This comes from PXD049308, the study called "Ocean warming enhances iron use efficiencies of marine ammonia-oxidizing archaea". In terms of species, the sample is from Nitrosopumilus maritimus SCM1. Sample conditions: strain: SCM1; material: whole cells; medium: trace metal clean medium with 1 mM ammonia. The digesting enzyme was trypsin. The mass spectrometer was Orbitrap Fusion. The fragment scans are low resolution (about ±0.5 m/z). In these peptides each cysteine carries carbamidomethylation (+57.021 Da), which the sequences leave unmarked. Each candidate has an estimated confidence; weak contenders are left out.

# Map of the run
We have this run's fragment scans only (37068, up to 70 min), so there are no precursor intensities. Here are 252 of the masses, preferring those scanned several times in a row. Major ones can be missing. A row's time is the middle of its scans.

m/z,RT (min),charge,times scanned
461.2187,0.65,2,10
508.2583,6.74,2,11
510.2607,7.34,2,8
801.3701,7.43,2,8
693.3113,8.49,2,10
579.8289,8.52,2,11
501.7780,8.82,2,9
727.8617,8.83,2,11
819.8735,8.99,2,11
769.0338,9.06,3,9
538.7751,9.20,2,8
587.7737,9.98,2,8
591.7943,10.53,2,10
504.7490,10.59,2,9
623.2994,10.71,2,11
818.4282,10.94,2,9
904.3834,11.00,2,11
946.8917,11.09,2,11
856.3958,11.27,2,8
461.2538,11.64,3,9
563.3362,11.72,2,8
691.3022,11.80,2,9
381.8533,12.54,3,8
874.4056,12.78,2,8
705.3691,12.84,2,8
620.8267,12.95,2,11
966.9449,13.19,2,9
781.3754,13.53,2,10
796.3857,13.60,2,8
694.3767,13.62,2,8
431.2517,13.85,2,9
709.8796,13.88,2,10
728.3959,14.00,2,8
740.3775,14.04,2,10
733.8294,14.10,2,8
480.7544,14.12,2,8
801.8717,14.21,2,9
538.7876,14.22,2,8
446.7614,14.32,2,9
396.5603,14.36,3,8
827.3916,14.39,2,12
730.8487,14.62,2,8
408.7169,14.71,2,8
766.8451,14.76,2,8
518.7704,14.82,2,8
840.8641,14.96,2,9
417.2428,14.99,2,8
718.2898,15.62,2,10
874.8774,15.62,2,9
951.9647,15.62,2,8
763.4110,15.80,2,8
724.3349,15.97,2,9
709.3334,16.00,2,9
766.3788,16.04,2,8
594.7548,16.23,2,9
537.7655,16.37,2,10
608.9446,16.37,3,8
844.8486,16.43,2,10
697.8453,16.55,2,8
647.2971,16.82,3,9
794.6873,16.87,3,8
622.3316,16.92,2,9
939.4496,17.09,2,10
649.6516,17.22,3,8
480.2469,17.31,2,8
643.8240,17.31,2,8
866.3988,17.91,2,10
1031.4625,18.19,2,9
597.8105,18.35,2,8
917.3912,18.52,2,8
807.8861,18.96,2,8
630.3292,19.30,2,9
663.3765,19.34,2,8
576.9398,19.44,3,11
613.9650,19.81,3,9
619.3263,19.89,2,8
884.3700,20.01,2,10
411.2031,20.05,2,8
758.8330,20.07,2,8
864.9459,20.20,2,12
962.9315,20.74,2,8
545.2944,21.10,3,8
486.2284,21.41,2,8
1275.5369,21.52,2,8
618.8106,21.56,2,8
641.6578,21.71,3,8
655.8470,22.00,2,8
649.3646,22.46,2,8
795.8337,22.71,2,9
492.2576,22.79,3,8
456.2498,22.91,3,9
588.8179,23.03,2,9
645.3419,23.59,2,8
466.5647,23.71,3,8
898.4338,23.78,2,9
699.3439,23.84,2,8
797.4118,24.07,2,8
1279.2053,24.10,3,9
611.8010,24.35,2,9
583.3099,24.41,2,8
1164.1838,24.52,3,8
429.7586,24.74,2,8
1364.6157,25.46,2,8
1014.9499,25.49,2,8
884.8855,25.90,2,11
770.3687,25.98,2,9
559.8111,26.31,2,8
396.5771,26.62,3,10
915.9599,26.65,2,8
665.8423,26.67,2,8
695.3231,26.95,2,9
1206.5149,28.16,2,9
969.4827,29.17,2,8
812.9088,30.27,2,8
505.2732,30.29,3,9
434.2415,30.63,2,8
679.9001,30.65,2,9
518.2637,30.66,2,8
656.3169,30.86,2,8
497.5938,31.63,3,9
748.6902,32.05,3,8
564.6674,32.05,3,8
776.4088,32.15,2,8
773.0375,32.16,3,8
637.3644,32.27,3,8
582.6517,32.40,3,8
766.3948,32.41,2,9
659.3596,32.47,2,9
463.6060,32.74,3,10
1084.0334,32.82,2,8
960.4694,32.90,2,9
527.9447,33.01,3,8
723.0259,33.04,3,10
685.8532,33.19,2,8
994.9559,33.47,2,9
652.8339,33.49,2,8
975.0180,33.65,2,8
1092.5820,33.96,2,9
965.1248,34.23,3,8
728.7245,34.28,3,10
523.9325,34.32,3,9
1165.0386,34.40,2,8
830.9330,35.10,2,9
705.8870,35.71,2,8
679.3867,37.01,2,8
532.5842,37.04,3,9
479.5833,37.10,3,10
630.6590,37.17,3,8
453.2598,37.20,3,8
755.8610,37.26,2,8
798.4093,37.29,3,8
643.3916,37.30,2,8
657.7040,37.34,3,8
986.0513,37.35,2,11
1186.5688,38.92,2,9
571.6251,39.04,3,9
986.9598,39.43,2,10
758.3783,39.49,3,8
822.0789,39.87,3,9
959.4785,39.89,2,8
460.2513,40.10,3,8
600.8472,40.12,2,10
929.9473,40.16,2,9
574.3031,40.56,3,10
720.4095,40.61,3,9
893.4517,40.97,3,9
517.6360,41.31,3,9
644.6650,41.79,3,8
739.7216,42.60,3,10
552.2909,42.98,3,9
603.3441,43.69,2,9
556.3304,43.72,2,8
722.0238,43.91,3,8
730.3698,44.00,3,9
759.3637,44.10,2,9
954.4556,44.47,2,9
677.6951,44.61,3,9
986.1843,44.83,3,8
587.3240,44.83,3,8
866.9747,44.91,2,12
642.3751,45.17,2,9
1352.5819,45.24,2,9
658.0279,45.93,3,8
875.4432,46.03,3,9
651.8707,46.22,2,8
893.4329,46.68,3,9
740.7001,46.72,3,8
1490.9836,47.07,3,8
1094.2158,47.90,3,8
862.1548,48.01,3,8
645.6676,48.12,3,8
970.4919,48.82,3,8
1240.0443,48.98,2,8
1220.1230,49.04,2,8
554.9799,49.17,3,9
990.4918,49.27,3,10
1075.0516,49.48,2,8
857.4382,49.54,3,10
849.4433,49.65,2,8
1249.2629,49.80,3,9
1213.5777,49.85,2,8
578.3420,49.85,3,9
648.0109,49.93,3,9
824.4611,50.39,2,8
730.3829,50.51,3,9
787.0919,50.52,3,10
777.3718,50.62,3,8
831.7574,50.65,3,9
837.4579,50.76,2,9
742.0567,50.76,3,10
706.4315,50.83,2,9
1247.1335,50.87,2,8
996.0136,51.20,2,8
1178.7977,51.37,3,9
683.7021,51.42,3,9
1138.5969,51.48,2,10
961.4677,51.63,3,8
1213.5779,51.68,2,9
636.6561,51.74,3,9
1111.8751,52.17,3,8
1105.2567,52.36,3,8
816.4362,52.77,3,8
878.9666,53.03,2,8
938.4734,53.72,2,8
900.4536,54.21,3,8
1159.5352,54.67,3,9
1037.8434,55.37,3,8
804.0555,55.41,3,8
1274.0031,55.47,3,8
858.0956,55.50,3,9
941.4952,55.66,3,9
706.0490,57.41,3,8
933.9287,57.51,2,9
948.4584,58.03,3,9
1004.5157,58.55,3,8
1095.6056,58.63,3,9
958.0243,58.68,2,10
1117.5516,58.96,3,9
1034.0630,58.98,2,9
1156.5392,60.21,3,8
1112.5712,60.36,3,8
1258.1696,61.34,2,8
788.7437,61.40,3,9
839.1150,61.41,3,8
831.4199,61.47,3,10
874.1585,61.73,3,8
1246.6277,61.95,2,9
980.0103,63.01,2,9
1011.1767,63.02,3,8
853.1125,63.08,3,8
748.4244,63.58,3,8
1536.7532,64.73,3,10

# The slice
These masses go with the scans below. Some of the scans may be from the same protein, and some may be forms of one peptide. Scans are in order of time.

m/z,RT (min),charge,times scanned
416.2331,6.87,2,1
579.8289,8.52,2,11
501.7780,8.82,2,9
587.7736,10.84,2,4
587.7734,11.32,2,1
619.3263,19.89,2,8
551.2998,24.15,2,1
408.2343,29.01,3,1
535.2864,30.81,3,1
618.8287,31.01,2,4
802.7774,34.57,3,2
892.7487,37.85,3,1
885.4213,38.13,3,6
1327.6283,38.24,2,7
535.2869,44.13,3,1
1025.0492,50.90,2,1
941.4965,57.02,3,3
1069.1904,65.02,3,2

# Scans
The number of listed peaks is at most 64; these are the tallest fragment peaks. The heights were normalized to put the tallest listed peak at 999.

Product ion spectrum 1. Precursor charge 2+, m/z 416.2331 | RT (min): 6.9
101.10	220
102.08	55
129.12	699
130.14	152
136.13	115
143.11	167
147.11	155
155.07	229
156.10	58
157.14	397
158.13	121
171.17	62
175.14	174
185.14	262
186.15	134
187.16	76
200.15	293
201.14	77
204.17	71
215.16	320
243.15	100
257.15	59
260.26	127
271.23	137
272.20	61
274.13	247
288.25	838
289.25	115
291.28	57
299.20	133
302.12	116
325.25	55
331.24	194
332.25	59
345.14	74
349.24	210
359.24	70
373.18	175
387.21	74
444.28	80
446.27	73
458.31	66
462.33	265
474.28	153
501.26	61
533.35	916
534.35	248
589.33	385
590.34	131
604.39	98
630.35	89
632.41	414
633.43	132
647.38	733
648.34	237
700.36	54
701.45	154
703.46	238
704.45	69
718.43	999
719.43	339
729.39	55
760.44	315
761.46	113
Peptide call: AGAVSDAIK
Match probability: 0.99
Ion assignments:
147.11	y1
260.26	y2
331.24	y3
446.27	y4
533.35	y5
632.41	y6
703.46	y7
760.44	y8
129.12	b2
200.15	b3
299.20	b4
501.26	b6
101.10	a2
271.23	a4
534.35	y5 isotope
633.43	y6 isotope
704.45	y7 isotope
761.46	y8 isotope

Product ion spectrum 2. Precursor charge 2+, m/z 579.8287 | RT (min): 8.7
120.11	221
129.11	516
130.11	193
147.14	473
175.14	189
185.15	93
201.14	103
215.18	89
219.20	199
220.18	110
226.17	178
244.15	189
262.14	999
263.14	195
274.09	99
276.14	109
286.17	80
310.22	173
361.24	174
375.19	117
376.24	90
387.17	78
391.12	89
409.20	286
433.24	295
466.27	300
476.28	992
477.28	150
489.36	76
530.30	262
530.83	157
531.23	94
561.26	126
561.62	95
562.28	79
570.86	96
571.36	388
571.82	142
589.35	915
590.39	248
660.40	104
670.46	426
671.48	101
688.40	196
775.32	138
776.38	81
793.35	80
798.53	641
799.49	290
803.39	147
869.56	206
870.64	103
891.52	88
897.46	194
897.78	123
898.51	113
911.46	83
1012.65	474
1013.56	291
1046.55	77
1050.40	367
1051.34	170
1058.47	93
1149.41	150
Peptide call: RIEATVQVDK
Match probability: 0.99
Ion assignments:
147.14	y1
262.14	y2
361.24	y3
489.36	y4
670.46	b6
798.53	b7
897.46	b8
1012.65	b9
244.15	y2-18
129.11	a1
869.56	a8
570.86	precursor-18^2+
671.48	b6 isotope
799.49	b7 isotope
1013.56	b9 isotope

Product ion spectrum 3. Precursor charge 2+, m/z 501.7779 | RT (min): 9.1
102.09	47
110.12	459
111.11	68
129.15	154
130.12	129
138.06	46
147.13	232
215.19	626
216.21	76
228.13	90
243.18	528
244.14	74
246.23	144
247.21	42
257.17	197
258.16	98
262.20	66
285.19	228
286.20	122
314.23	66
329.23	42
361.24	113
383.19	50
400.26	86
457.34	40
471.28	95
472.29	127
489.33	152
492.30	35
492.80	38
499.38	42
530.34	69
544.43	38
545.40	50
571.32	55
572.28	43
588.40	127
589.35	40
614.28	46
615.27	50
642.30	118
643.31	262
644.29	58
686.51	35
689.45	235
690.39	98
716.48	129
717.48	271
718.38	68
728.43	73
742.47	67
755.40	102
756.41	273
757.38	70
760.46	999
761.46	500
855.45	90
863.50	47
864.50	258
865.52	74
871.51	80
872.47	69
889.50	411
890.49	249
Against scan 2, the neutral mass is about 156.10 Da lighter. Recurring here: scan 2's y1, y2, y3 and y4. Moved by the same mass: scan 2's b7 to 642.30 (b6 here).
Peptide call: IEATVQVDK
Match probability: 0.99
Ion assignments:
147.13	y1
262.20	y2
361.24	y3
489.33	y4
588.40	y5
689.45	y6
760.46	y7
889.50	y8
243.18	b2
314.23	b3
642.30	b6
129.15	y1-18
471.28	y4-18
472.29	y4-17
571.32	y5-17
742.47	y7-18
871.51	y8-18
215.19	a2
492.80	precursor-18^2+
589.35	y5 isotope
690.39	y6 isotope
761.46	y7 isotope
890.49	y8 isotope

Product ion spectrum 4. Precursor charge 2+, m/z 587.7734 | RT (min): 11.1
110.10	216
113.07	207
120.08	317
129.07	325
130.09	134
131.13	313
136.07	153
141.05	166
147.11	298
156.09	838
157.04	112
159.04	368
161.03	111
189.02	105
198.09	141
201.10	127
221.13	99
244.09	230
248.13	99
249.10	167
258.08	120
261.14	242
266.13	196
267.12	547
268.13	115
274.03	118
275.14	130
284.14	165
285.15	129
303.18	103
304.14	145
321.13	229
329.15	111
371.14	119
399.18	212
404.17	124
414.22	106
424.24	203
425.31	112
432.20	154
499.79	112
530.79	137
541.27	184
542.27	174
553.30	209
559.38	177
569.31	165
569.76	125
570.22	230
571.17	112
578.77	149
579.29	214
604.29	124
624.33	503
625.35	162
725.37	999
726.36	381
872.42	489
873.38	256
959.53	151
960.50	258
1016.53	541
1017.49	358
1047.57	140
Peptide call: GTGSFTAEYNK
Match probability: 0.99
Ion assignments:
147.11	y1
261.14	y2
424.24	y3
553.30	y4
624.33	y5
725.37	y6
872.42	y7
959.53	y8
1016.53	y9
559.38	y10^2+
159.04	b2
303.18	b4
129.07	y1-18
141.05	b2-18
198.09	b3-18
432.20	b5-18
604.29	b7-18
131.13	a2
275.14	a4
578.77	precursor-18^2+
120.08	imm. F
136.07	imm. Y
625.35	y5 isotope
726.36	y6 isotope
873.38	y7 isotope
1017.49	y9 isotope

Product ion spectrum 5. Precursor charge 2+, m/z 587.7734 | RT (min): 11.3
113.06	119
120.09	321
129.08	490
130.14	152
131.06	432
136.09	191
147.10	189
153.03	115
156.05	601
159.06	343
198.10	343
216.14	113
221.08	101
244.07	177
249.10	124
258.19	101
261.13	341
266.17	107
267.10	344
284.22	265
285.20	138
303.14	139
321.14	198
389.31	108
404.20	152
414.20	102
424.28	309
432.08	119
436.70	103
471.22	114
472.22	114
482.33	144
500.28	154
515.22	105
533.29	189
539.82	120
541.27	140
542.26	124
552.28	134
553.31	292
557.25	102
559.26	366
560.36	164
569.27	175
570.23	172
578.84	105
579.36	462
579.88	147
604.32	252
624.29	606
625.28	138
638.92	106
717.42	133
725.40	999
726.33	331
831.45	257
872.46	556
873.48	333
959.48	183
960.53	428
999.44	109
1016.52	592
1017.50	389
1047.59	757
Same precursor as scan 4 and at about the same time. Recurring here: scan 4's y3, y4, y5, y6, y7, y8, y9 and y10^2+.
Peptide call: GTGSFTAEYNK
Match probability: 0.99
Ion assignments:
147.10	y1
261.13	y2
424.28	y3
553.31	y4
624.29	y5
725.40	y6
872.46	y7
959.48	y8
1016.52	y9
559.26	y10^2+
159.06	b2
216.14	b3
303.14	b4
129.08	y1-18
999.44	y9-17
198.10	b3-18
533.29	b6-18
604.32	b7-18
131.06	a2
578.84	precursor-18^2+
120.09	imm. F
136.09	imm. Y
625.28	y5 isotope
726.33	y6 isotope
873.48	y7 isotope
1017.50	y9 isotope

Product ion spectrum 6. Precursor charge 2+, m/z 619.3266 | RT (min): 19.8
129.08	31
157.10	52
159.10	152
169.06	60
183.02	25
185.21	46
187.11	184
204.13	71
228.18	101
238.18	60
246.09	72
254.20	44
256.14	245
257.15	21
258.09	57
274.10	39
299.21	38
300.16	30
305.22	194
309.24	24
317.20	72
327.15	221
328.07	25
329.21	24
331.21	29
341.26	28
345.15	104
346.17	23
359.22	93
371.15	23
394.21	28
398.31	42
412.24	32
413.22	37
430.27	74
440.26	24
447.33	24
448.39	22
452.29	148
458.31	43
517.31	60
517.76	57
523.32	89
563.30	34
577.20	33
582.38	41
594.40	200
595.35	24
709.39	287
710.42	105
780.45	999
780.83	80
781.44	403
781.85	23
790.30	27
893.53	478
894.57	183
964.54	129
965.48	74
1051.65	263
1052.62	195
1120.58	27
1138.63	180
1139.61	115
Peptide call: VSSAIADAAFTGK
Match probability: 0.99
Ion assignments:
204.13	y2
305.22	y3
452.29	y4
523.32	y5
594.40	y6
709.39	y7
780.45	y8
893.53	y9
447.33	y9^2+
964.54	y10
1051.65	y11
1138.63	y12
187.11	b2
274.10	b3
345.15	b4
458.31	b5
129.08	y1-18
1120.58	y12-18
169.06	b2-18
256.14	b3-18
327.15	b4-18
440.26	b5-18
159.10	a2
246.09	a3
317.20	a4
430.27	a5
595.35	y6 isotope
710.42	y7 isotope
894.57	y9 isotope
965.48	y10 isotope
1052.62	y11 isotope
1139.61	y12 isotope

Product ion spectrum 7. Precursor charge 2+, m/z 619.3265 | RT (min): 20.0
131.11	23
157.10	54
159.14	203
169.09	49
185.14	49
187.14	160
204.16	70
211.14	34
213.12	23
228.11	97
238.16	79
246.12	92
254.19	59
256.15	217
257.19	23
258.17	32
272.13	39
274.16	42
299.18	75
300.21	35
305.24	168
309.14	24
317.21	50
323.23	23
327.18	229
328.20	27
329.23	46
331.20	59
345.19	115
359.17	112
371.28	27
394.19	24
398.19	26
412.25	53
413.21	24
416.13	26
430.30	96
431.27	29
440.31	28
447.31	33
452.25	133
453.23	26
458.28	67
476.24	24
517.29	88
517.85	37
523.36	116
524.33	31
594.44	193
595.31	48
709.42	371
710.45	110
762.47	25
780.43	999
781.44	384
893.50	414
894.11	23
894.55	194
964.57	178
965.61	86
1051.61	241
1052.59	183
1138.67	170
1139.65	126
Same precursor as scan 6 and at about the same time. Shared peaks include that scan's y6, y7, y8, y9, y9^2+, y10, y11 and y12.
Peptide call: VSSAIADAAFTGK
Match probability: 0.99
Ion assignments:
204.16	y2
305.24	y3
452.25	y4
523.36	y5
594.44	y6
709.42	y7
780.43	y8
893.50	y9
447.31	y9^2+
964.57	y10
1051.61	y11
1138.67	y12
187.14	b2
274.16	b3
345.19	b4
458.28	b5
762.47	y8-18
517.29	y11-18^2+
169.09	b2-18
256.15	b3-18
327.18	b4-18
440.31	b5-18
159.14	a2
246.12	a3
317.21	a4
430.30	a5
453.23	y4 isotope
524.33	y5 isotope
595.31	y6 isotope
710.45	y7 isotope
781.44	y8 isotope
965.61	y10 isotope
1052.59	y11 isotope
1139.65	y12 isotope

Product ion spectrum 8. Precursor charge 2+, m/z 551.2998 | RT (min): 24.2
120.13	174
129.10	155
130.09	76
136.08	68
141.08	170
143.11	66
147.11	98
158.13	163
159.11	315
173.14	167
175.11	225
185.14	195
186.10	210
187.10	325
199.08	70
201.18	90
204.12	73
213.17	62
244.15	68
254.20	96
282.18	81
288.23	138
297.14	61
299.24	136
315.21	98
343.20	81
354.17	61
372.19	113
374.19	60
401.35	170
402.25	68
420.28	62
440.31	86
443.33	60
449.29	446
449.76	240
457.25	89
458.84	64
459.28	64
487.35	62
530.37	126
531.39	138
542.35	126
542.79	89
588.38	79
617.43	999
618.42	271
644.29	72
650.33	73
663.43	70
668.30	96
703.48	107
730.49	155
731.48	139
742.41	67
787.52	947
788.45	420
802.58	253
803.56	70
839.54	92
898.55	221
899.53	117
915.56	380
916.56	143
Peptide call: GEQGISELIR
Match probability: 0.99
Ion assignments:
175.11	y1
288.23	y2
401.35	y3
530.37	y4
617.43	y5
730.49	y6
787.52	y7
915.56	y8
187.10	b2
315.21	b3
372.19	b4
158.13	y1-17
898.55	y8-17
449.29	y8-18^2+
297.14	b3-18
354.17	b4-18
159.11	a2
457.25	a5
542.35	precursor-18^2+
618.42	y5 isotope
788.45	y7 isotope
899.53	y8-17 isotope
916.56	y8 isotope

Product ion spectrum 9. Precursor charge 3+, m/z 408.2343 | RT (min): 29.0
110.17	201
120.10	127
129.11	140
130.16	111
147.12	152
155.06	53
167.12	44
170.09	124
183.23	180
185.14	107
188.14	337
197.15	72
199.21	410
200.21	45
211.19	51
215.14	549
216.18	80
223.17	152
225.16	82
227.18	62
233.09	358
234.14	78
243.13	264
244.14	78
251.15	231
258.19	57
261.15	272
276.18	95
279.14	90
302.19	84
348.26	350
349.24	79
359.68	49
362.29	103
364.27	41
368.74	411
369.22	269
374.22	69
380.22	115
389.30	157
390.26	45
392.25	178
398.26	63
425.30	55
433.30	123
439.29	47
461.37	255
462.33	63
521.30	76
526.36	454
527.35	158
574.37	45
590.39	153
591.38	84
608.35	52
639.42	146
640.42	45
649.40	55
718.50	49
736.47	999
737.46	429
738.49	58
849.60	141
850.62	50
Peptide call: MEIIPIHIEK
Match probability: 0.99
Ion assignments:
147.12	y1
276.18	y2
389.30	y3
526.36	y4
639.42	y5
736.47	y6
368.74	y6^2+
849.60	y7
425.30	y7^2+
261.15	b2
374.22	b3
129.11	y1-18
258.19	y2-18
718.50	y6-18
243.13	b2-18
233.09	a2
110.17	imm. H
390.26	y3 isotope
527.35	y4 isotope
640.42	y5 isotope
737.46	y6 isotope
850.62	y7 isotope

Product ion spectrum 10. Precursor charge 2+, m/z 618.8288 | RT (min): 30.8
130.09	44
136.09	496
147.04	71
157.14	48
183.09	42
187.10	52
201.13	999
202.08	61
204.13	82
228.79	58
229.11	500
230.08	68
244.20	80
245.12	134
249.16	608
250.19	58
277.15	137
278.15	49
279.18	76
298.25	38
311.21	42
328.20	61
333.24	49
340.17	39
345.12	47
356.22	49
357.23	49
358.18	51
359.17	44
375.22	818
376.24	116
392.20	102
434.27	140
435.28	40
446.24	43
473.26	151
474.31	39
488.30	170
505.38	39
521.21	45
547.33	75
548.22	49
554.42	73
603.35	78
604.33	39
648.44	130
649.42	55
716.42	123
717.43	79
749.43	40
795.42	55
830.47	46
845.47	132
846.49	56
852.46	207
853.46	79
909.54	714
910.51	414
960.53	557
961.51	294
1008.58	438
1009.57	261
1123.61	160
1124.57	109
Peptide call: DIVGGFTITEGK
Match probability: 0.98
Ion assignments:
147.04	y1
204.13	y2
333.24	y3
434.27	y4
547.33	y5
648.44	y6
795.42	y7
852.46	y8
909.54	y9
1008.58	y10
229.11	b2
328.20	b3
130.09	y1-17
187.10	y2-17
311.21	b3-17
201.13	a2
357.23	a4
435.28	y4 isotope
649.42	y6 isotope
853.46	y8 isotope
910.51	y9 isotope
1009.57	y10 isotope

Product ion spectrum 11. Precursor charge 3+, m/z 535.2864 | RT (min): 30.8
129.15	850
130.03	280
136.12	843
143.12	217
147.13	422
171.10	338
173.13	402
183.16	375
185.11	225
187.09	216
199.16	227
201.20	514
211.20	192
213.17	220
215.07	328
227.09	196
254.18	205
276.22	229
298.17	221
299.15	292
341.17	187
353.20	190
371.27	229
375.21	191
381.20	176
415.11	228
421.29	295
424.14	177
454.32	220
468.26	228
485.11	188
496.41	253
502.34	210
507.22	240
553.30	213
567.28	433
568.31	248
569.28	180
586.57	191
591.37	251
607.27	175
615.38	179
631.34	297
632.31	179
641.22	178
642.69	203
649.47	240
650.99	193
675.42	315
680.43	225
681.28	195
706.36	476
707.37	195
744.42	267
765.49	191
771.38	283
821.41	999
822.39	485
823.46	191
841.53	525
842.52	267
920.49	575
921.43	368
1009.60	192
Peptide call: VATVITVVDDSEVEK
Match probability: 0.99
Ion assignments:
147.13	y1
276.22	y2
375.21	y3
591.37	y5
706.36	y6
821.41	y7
920.49	y8
171.10	b2
371.27	b4
615.38	b12^2+
129.15	y1-18
254.18	b3-18
765.49	b8-18
143.12	a2
707.37	y6 isotope
822.39	y7 isotope
921.43	y8 isotope

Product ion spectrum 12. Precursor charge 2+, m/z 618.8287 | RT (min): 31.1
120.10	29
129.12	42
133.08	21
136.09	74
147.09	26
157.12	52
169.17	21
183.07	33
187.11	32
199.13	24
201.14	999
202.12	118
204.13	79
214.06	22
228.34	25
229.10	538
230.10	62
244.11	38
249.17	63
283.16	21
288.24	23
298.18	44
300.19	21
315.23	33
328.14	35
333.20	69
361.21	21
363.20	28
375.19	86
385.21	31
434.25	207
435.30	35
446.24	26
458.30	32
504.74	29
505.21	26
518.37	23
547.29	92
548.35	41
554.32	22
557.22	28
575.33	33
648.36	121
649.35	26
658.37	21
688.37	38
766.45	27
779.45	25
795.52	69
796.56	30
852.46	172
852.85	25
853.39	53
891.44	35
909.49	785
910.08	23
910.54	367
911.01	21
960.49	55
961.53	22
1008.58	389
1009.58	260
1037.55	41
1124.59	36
Same precursor as scan 10 and at about the same time. Recurring here: that scan's y3, y4, y5, y6, y7, y8, y9 and y10.
Peptide call: DIVGGFTITEGK
Match probability: 0.99
Ion assignments:
147.09	y1
204.13	y2
333.20	y3
434.25	y4
547.29	y5
648.36	y6
795.52	y7
852.46	y8
909.49	y9
1008.58	y10
504.74	y10^2+
229.10	b2
328.14	b3
385.21	b4
129.12	y1-18
187.11	y2-17
315.23	y3-18
891.44	y9-18
201.14	a2
300.19	a3
120.10	imm. F
435.30	y4 isotope
548.35	y5 isotope
649.35	y6 isotope
796.56	y7 isotope
1009.58	y10 isotope

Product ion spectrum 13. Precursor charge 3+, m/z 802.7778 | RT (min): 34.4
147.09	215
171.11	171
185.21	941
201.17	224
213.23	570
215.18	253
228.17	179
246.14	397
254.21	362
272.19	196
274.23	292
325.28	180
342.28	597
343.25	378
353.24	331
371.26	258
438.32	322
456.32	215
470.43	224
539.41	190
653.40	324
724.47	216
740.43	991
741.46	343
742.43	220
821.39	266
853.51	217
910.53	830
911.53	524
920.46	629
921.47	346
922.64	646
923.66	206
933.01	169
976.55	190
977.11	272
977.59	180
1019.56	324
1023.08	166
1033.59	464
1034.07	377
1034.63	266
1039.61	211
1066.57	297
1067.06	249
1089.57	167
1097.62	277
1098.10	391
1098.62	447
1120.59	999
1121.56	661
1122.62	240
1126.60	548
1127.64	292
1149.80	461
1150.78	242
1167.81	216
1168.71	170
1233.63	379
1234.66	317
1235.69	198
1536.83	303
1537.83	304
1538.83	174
Peptide call: LVELSTVKPSLLSEGISSQYQK
Match probability: 0.99
Ion assignments:
147.09	y1
438.32	y3
653.40	y5
740.43	y6
853.51	y7
910.53	y8
1039.61	y9
1126.60	y10
1536.83	y14
933.01	y17^2+
1097.62	y20^2+
213.23	b2
342.28	b3
228.17	b4^2+
1167.81	b11
1066.57	b20^2+
325.28	b3-17
724.47	b7-18
185.21	a2
741.46	y6 isotope
911.53	y8 isotope
1127.64	y10 isotope
1168.71	b11 isotope
1537.83	y14 isotope

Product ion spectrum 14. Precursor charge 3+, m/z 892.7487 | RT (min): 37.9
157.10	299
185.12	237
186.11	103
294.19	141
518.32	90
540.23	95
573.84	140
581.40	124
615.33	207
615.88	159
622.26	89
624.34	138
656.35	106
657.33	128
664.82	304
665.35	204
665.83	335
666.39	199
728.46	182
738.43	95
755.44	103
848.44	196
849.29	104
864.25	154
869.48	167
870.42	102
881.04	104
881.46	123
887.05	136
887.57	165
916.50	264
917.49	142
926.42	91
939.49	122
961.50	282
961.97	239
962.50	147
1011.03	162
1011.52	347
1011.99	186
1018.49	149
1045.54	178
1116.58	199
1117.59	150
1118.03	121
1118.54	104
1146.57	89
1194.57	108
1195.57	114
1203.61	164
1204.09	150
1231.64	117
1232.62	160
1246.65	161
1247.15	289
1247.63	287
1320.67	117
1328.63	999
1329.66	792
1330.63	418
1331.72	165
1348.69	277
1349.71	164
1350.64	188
Peptide call: no confident match

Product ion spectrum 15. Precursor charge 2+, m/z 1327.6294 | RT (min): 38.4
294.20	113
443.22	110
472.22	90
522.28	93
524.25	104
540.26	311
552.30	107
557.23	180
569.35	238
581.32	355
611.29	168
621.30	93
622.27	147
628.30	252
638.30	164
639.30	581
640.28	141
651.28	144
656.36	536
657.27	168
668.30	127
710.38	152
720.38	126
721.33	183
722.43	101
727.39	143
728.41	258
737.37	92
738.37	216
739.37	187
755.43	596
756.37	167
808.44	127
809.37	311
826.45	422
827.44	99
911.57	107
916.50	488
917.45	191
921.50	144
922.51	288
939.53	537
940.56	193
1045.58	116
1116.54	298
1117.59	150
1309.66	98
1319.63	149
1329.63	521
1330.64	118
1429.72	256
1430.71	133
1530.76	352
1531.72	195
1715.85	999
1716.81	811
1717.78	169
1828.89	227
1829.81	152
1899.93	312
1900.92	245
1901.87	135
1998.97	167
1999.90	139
Peptide call: SPSGNNVVAIGQTTPDAEGMFGTEFK
Match probability: 0.99
Ion assignments:
294.20	y2
524.25	y4
581.32	y5
728.41	y6
916.50	y8
1045.58	y9
1116.54	y10
1429.72	y13
1530.76	y14
1715.85	y16
1828.89	y17
1899.93	y18
1998.97	y19
443.22	b5
557.23	b6
656.36	b7
755.43	b8
826.45	b9
939.53	b10
710.38	y6-18
540.26	b6-17
638.30	b7-18
639.30	b7-17
737.37	b8-18
738.37	b8-17
808.44	b9-18
809.37	b9-17
921.50	b10-18
922.51	b10-17
1309.66	b14-17
628.30	a7
727.39	a8
911.57	a10
640.28	b7-17 isotope
657.27	b7 isotope
756.37	b8 isotope
827.44	b9 isotope
917.45	y8 isotope
940.56	b10 isotope
1117.59	y10 isotope
1430.71	y13 isotope
1531.72	y14 isotope
1716.81	y16 isotope
1829.81	y17 isotope
1900.92	y18 isotope
1999.90	y19 isotope

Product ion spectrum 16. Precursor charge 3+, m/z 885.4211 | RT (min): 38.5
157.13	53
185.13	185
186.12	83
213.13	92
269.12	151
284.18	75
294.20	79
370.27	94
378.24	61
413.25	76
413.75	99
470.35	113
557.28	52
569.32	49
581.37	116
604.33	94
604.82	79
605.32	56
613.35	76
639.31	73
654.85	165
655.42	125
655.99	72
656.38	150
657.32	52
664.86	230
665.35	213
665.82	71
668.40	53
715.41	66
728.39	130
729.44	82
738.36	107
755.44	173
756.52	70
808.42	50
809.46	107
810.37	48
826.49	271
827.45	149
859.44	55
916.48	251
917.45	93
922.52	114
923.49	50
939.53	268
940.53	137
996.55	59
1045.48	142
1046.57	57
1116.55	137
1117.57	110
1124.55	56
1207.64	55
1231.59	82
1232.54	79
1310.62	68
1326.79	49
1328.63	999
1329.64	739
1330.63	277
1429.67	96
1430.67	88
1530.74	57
Same neutral mass as scan 15, in a different charge state and at about the same time. The peaks in common include scan 15's y2, y5, y6, y8, y9, y10, y13 and y14.
Peptide call: SPSGNNVVAIGQTTPDAEGMFGTEFK
Match probability: 0.99
Ion assignments:
294.20	y2
581.37	y5
728.39	y6
859.44	y7
916.48	y8
1045.48	y9
1116.55	y10
1231.59	y11
1328.63	y12
664.86	y12^2+
1429.67	y13
715.41	y13^2+
1530.74	y14
185.13	b2
557.28	b6
656.38	b7
755.44	b8
378.24	b8^2+
826.49	b9
413.75	b9^2+
939.53	b10
470.35	b10^2+
996.55	b11
1124.55	b12
613.35	b13^2+
1326.79	b14
1310.62	y12-18
639.31	b7-17
738.36	b8-17
808.42	b9-18
809.46	b9-17
922.52	b10-17
1207.64	b13-18
604.33	b13-18^2+
654.85	b14-18^2+
157.13	a2
657.32	b7 isotope
756.52	b8 isotope
810.37	b9-17 isotope
827.45	b9 isotope
917.45	y8 isotope
923.49	b10-17 isotope
940.53	b10 isotope
1046.57	y9 isotope
1117.57	y10 isotope
1232.54	y11 isotope
1329.64	y12 isotope
1430.67	y13 isotope

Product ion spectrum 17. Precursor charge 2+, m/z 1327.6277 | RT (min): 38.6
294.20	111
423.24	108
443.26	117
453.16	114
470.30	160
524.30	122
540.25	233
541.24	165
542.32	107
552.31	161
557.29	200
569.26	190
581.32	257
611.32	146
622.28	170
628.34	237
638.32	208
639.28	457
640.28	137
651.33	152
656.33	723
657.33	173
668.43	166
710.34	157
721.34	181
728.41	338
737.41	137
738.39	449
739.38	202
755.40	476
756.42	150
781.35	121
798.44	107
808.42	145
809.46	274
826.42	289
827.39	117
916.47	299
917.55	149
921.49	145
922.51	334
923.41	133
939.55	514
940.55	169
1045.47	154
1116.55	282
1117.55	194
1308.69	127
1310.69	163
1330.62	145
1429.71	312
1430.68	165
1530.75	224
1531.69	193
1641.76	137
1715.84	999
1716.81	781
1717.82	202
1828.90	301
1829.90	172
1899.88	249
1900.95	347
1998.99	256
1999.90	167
Same neutral mass as scan 16, in a different charge state and at about the same time. The peaks in common include scan 16's y2, y5, y6, y8, y9, y10, y13 and y14.
Peptide call: SPSGNNVVAIGQTTPDAEGMFGTEFK
Match probability: 0.99
Ion assignments:
294.20	y2
423.24	y3
524.30	y4
581.32	y5
728.41	y6
916.47	y8
1045.47	y9
1116.55	y10
1429.71	y13
1530.75	y14
1715.84	y16
1828.90	y17
1899.88	y18
1998.99	y19
443.26	b5
557.29	b6
656.33	b7
755.40	b8
826.42	b9
939.55	b10
710.34	y6-18
1310.69	y12-18
1641.76	y15-17
540.25	b6-17
638.32	b7-18
639.28	b7-17
737.41	b8-18
738.39	b8-17
808.42	b9-18
809.46	b9-17
921.49	b10-18
922.51	b10-17
1308.69	b14-18
628.34	a7
798.44	a9
640.28	b7-17 isotope
657.33	b7 isotope
739.38	b8-17 isotope
756.42	b8 isotope
827.39	b9 isotope
917.55	y8 isotope
923.41	b10-17 isotope
940.55	b10 isotope
1117.55	y10 isotope
1430.68	y13 isotope
1531.69	y14 isotope
1716.81	y16 isotope
1829.90	y17 isotope
1900.95	y18 isotope
1999.90	y19 isotope

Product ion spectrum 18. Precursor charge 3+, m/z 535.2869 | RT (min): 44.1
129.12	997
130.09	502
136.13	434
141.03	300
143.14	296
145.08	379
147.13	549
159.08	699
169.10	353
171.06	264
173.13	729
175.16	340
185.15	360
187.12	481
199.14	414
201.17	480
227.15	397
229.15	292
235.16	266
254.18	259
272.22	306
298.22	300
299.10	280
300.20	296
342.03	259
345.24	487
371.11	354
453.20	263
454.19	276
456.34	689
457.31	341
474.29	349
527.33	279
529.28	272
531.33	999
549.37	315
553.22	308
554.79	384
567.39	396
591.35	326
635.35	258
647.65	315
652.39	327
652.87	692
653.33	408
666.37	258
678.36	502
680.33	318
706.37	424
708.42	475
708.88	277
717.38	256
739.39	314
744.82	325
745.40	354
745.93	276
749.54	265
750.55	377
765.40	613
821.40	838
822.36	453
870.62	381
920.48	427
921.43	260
The same precursor as scan 11, but 13 min later. Shared peaks include that scan's b2, y1, y5, y6, y7 and y8.
Peptide call: VATVITVVDDSEVEK
Match probability: 0.99
Ion assignments:
147.13	y1
591.35	y5
706.37	y6
821.40	y7
920.48	y8
717.38	y13^2+
171.06	b2
272.22	b3
129.12	y1-18
254.18	b3-18
143.14	a2
529.28	precursor-18^3+
822.36	y7 isotope
921.43	y8 isotope

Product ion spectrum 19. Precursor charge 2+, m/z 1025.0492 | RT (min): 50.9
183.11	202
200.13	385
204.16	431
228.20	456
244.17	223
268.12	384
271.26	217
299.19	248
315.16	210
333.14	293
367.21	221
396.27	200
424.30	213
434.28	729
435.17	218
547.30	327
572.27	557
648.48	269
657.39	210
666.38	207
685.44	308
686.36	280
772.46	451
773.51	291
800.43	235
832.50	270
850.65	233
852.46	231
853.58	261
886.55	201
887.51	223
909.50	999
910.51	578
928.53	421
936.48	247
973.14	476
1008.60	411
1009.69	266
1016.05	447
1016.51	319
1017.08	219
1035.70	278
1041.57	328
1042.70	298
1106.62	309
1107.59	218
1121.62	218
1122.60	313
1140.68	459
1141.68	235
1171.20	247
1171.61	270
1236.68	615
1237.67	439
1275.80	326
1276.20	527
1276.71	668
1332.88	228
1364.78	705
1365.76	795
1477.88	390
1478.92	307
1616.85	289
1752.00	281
Relative to scan 10, the neutral mass is about 812.44 Da heavier. Recurring here: scan 10's y2, y3, y4, y5, y6, y8, y9 and y10. Shifted by that mass: that scan's b2 to 1041.57 (b11 here), b3 to 1140.68 (b12 here).
Peptide call: AGAVSDAIKDIVGGFTITEGK
Match probability: 0.99
Ion assignments:
204.16	y2
333.14	y3
434.28	y4
547.30	y5
648.48	y6
852.46	y8
909.50	y9
1008.60	y10
1121.62	y11
1236.68	y12
1364.78	y13
1477.88	y14
832.50	y16^2+
200.13	b3
299.19	b4
572.27	b7
685.44	b8
928.53	b10
1041.57	b11
1140.68	b12
315.16	y3-18
183.11	b3-17
271.26	a4
657.39	a8
1016.05	precursor-18^2+
435.17	y4 isotope
910.51	y9 isotope
1009.69	y10 isotope
1141.68	b12 isotope
1237.67	y12 isotope
1478.92	y14 isotope

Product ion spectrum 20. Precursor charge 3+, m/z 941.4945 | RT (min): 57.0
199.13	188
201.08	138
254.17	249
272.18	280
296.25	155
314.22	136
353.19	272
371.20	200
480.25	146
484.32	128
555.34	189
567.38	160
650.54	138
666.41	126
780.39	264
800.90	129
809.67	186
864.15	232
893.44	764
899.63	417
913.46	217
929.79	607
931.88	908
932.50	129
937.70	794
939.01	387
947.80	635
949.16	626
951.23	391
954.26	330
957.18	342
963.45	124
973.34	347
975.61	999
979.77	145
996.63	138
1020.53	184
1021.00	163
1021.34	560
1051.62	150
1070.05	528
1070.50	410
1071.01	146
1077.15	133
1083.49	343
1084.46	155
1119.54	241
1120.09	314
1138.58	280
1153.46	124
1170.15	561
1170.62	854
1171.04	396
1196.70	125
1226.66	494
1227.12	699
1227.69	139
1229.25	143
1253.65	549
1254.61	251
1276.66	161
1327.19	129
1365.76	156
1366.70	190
Against scan 6, the neutral mass is about 1584.82 Da heavier. The peaks in common include that scan's y8, y9, y11 and y12.
Peptide call: VATVITVVDDSEVEKVSSAIADAAFTGK
Match probability: 0.99
Ion assignments:
780.39	y8
893.44	y9
1051.62	y11
1138.58	y12
1365.76	y14
963.45	y19^2+
1020.53	y20^2+
1070.05	y21^2+
1119.54	y22^2+
1170.15	y23^2+
1227.12	y24^2+
1276.66	y25^2+
272.18	b3
371.20	b4
484.32	b5
929.79	b18^2+
254.17	b3-18
353.19	b4-18
567.38	b6-18
666.41	b7-18

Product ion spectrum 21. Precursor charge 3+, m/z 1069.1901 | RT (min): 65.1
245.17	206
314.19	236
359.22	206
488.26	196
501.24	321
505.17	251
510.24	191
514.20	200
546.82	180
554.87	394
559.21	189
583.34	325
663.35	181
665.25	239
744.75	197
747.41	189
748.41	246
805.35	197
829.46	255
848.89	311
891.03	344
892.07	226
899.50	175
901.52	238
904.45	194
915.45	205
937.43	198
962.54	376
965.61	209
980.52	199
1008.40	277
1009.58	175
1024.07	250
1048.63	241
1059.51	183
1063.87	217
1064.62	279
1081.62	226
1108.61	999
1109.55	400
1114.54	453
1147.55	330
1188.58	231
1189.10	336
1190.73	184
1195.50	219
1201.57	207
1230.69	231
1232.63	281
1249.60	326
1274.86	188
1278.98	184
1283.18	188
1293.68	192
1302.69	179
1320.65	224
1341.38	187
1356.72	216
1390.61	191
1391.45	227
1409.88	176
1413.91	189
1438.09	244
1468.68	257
Peptide call: FTATITTGGPLWTQDGFYTVTAQQFNDPK
Match probability: 0.60
Also possible: something else, 0.40
Ion assignments:
359.22	y3
748.41	y6
1048.63	y9
1147.55	y10
980.52	y17^2+
1293.68	b24^2+
1230.69	y11-18

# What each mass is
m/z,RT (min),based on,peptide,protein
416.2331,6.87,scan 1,AGAVSDAIK,Nitrogen regulatory protein P-II (A9A4W5)
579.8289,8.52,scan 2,RIEATVQVDK,Nitrogen regulatory protein P-II (A9A4W5)
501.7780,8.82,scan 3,IEATVQVDK,Nitrogen regulatory protein P-II (A9A4W5)
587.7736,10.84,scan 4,GTGSFTAEYNK,Nitrogen regulatory protein P-II (A9A4W5)
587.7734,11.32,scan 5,GTGSFTAEYNK,Nitrogen regulatory protein P-II (A9A4W5)
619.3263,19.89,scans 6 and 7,VSSAIADAAFTGK,Nitrogen regulatory protein P-II (A9A4W5)
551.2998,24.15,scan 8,GEQGISELIR,"F420-dependent oxidoreductase, putative (A9A3D4)"
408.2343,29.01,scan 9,MEIIPIHIEK,"F420-dependent oxidoreductase, putative (A9A3D4)"
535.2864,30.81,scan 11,VATVITVVDDSEVEK,Nitrogen regulatory protein P-II (A9A4W5)
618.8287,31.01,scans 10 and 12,DIVGGFTITEGK,Nitrogen regulatory protein P-II (A9A4W5)
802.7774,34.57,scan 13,LVELSTVKPSLLSEGISSQYQK,"F420-dependent oxidoreductase, putative (A9A3D4)"
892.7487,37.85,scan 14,no label,-
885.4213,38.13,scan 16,SPSGNNVVAIGQTTPDAEGMFGTEFK,PEFG-CTERM sorting domain-containing protein (A9A456)
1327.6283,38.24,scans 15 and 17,SPSGNNVVAIGQTTPDAEGMFGTEFK,PEFG-CTERM sorting domain-containing protein (A9A456)
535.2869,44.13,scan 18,VATVITVVDDSEVEK,Nitrogen regulatory protein P-II (A9A4W5)
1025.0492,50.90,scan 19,AGAVSDAIKDIVGGFTITEGK,Nitrogen regulatory protein P-II (A9A4W5)
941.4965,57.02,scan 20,VATVITVVDDSEVEKVSSAIADAAFTGK,Nitrogen regulatory protein P-II (A9A4W5)
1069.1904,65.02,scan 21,FTATITTGGPLWTQDGFYTVTAQQFNDPK (uncertain),"PEFG-CTERM sorting domain-containing protein (A9A456), if the peptide is right"

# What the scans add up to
- Scans 1, 2, 3, 4, 5, 6, 7, 10, 11, 12, 18, 19 and 20: 9 peptides of Nitrogen regulatory protein P-II (Nmar_1523, A9A4W5). These scans cover residues 5-35 and 50-88 of its 115 residues.
- Scans 8, 9 and 13: 3 peptides of F420-dependent oxidoreductase, putative (Nmar_0667, A9A3D4). These scans cover residues 1-10, 48-69 and 224-233 of its 241 residues.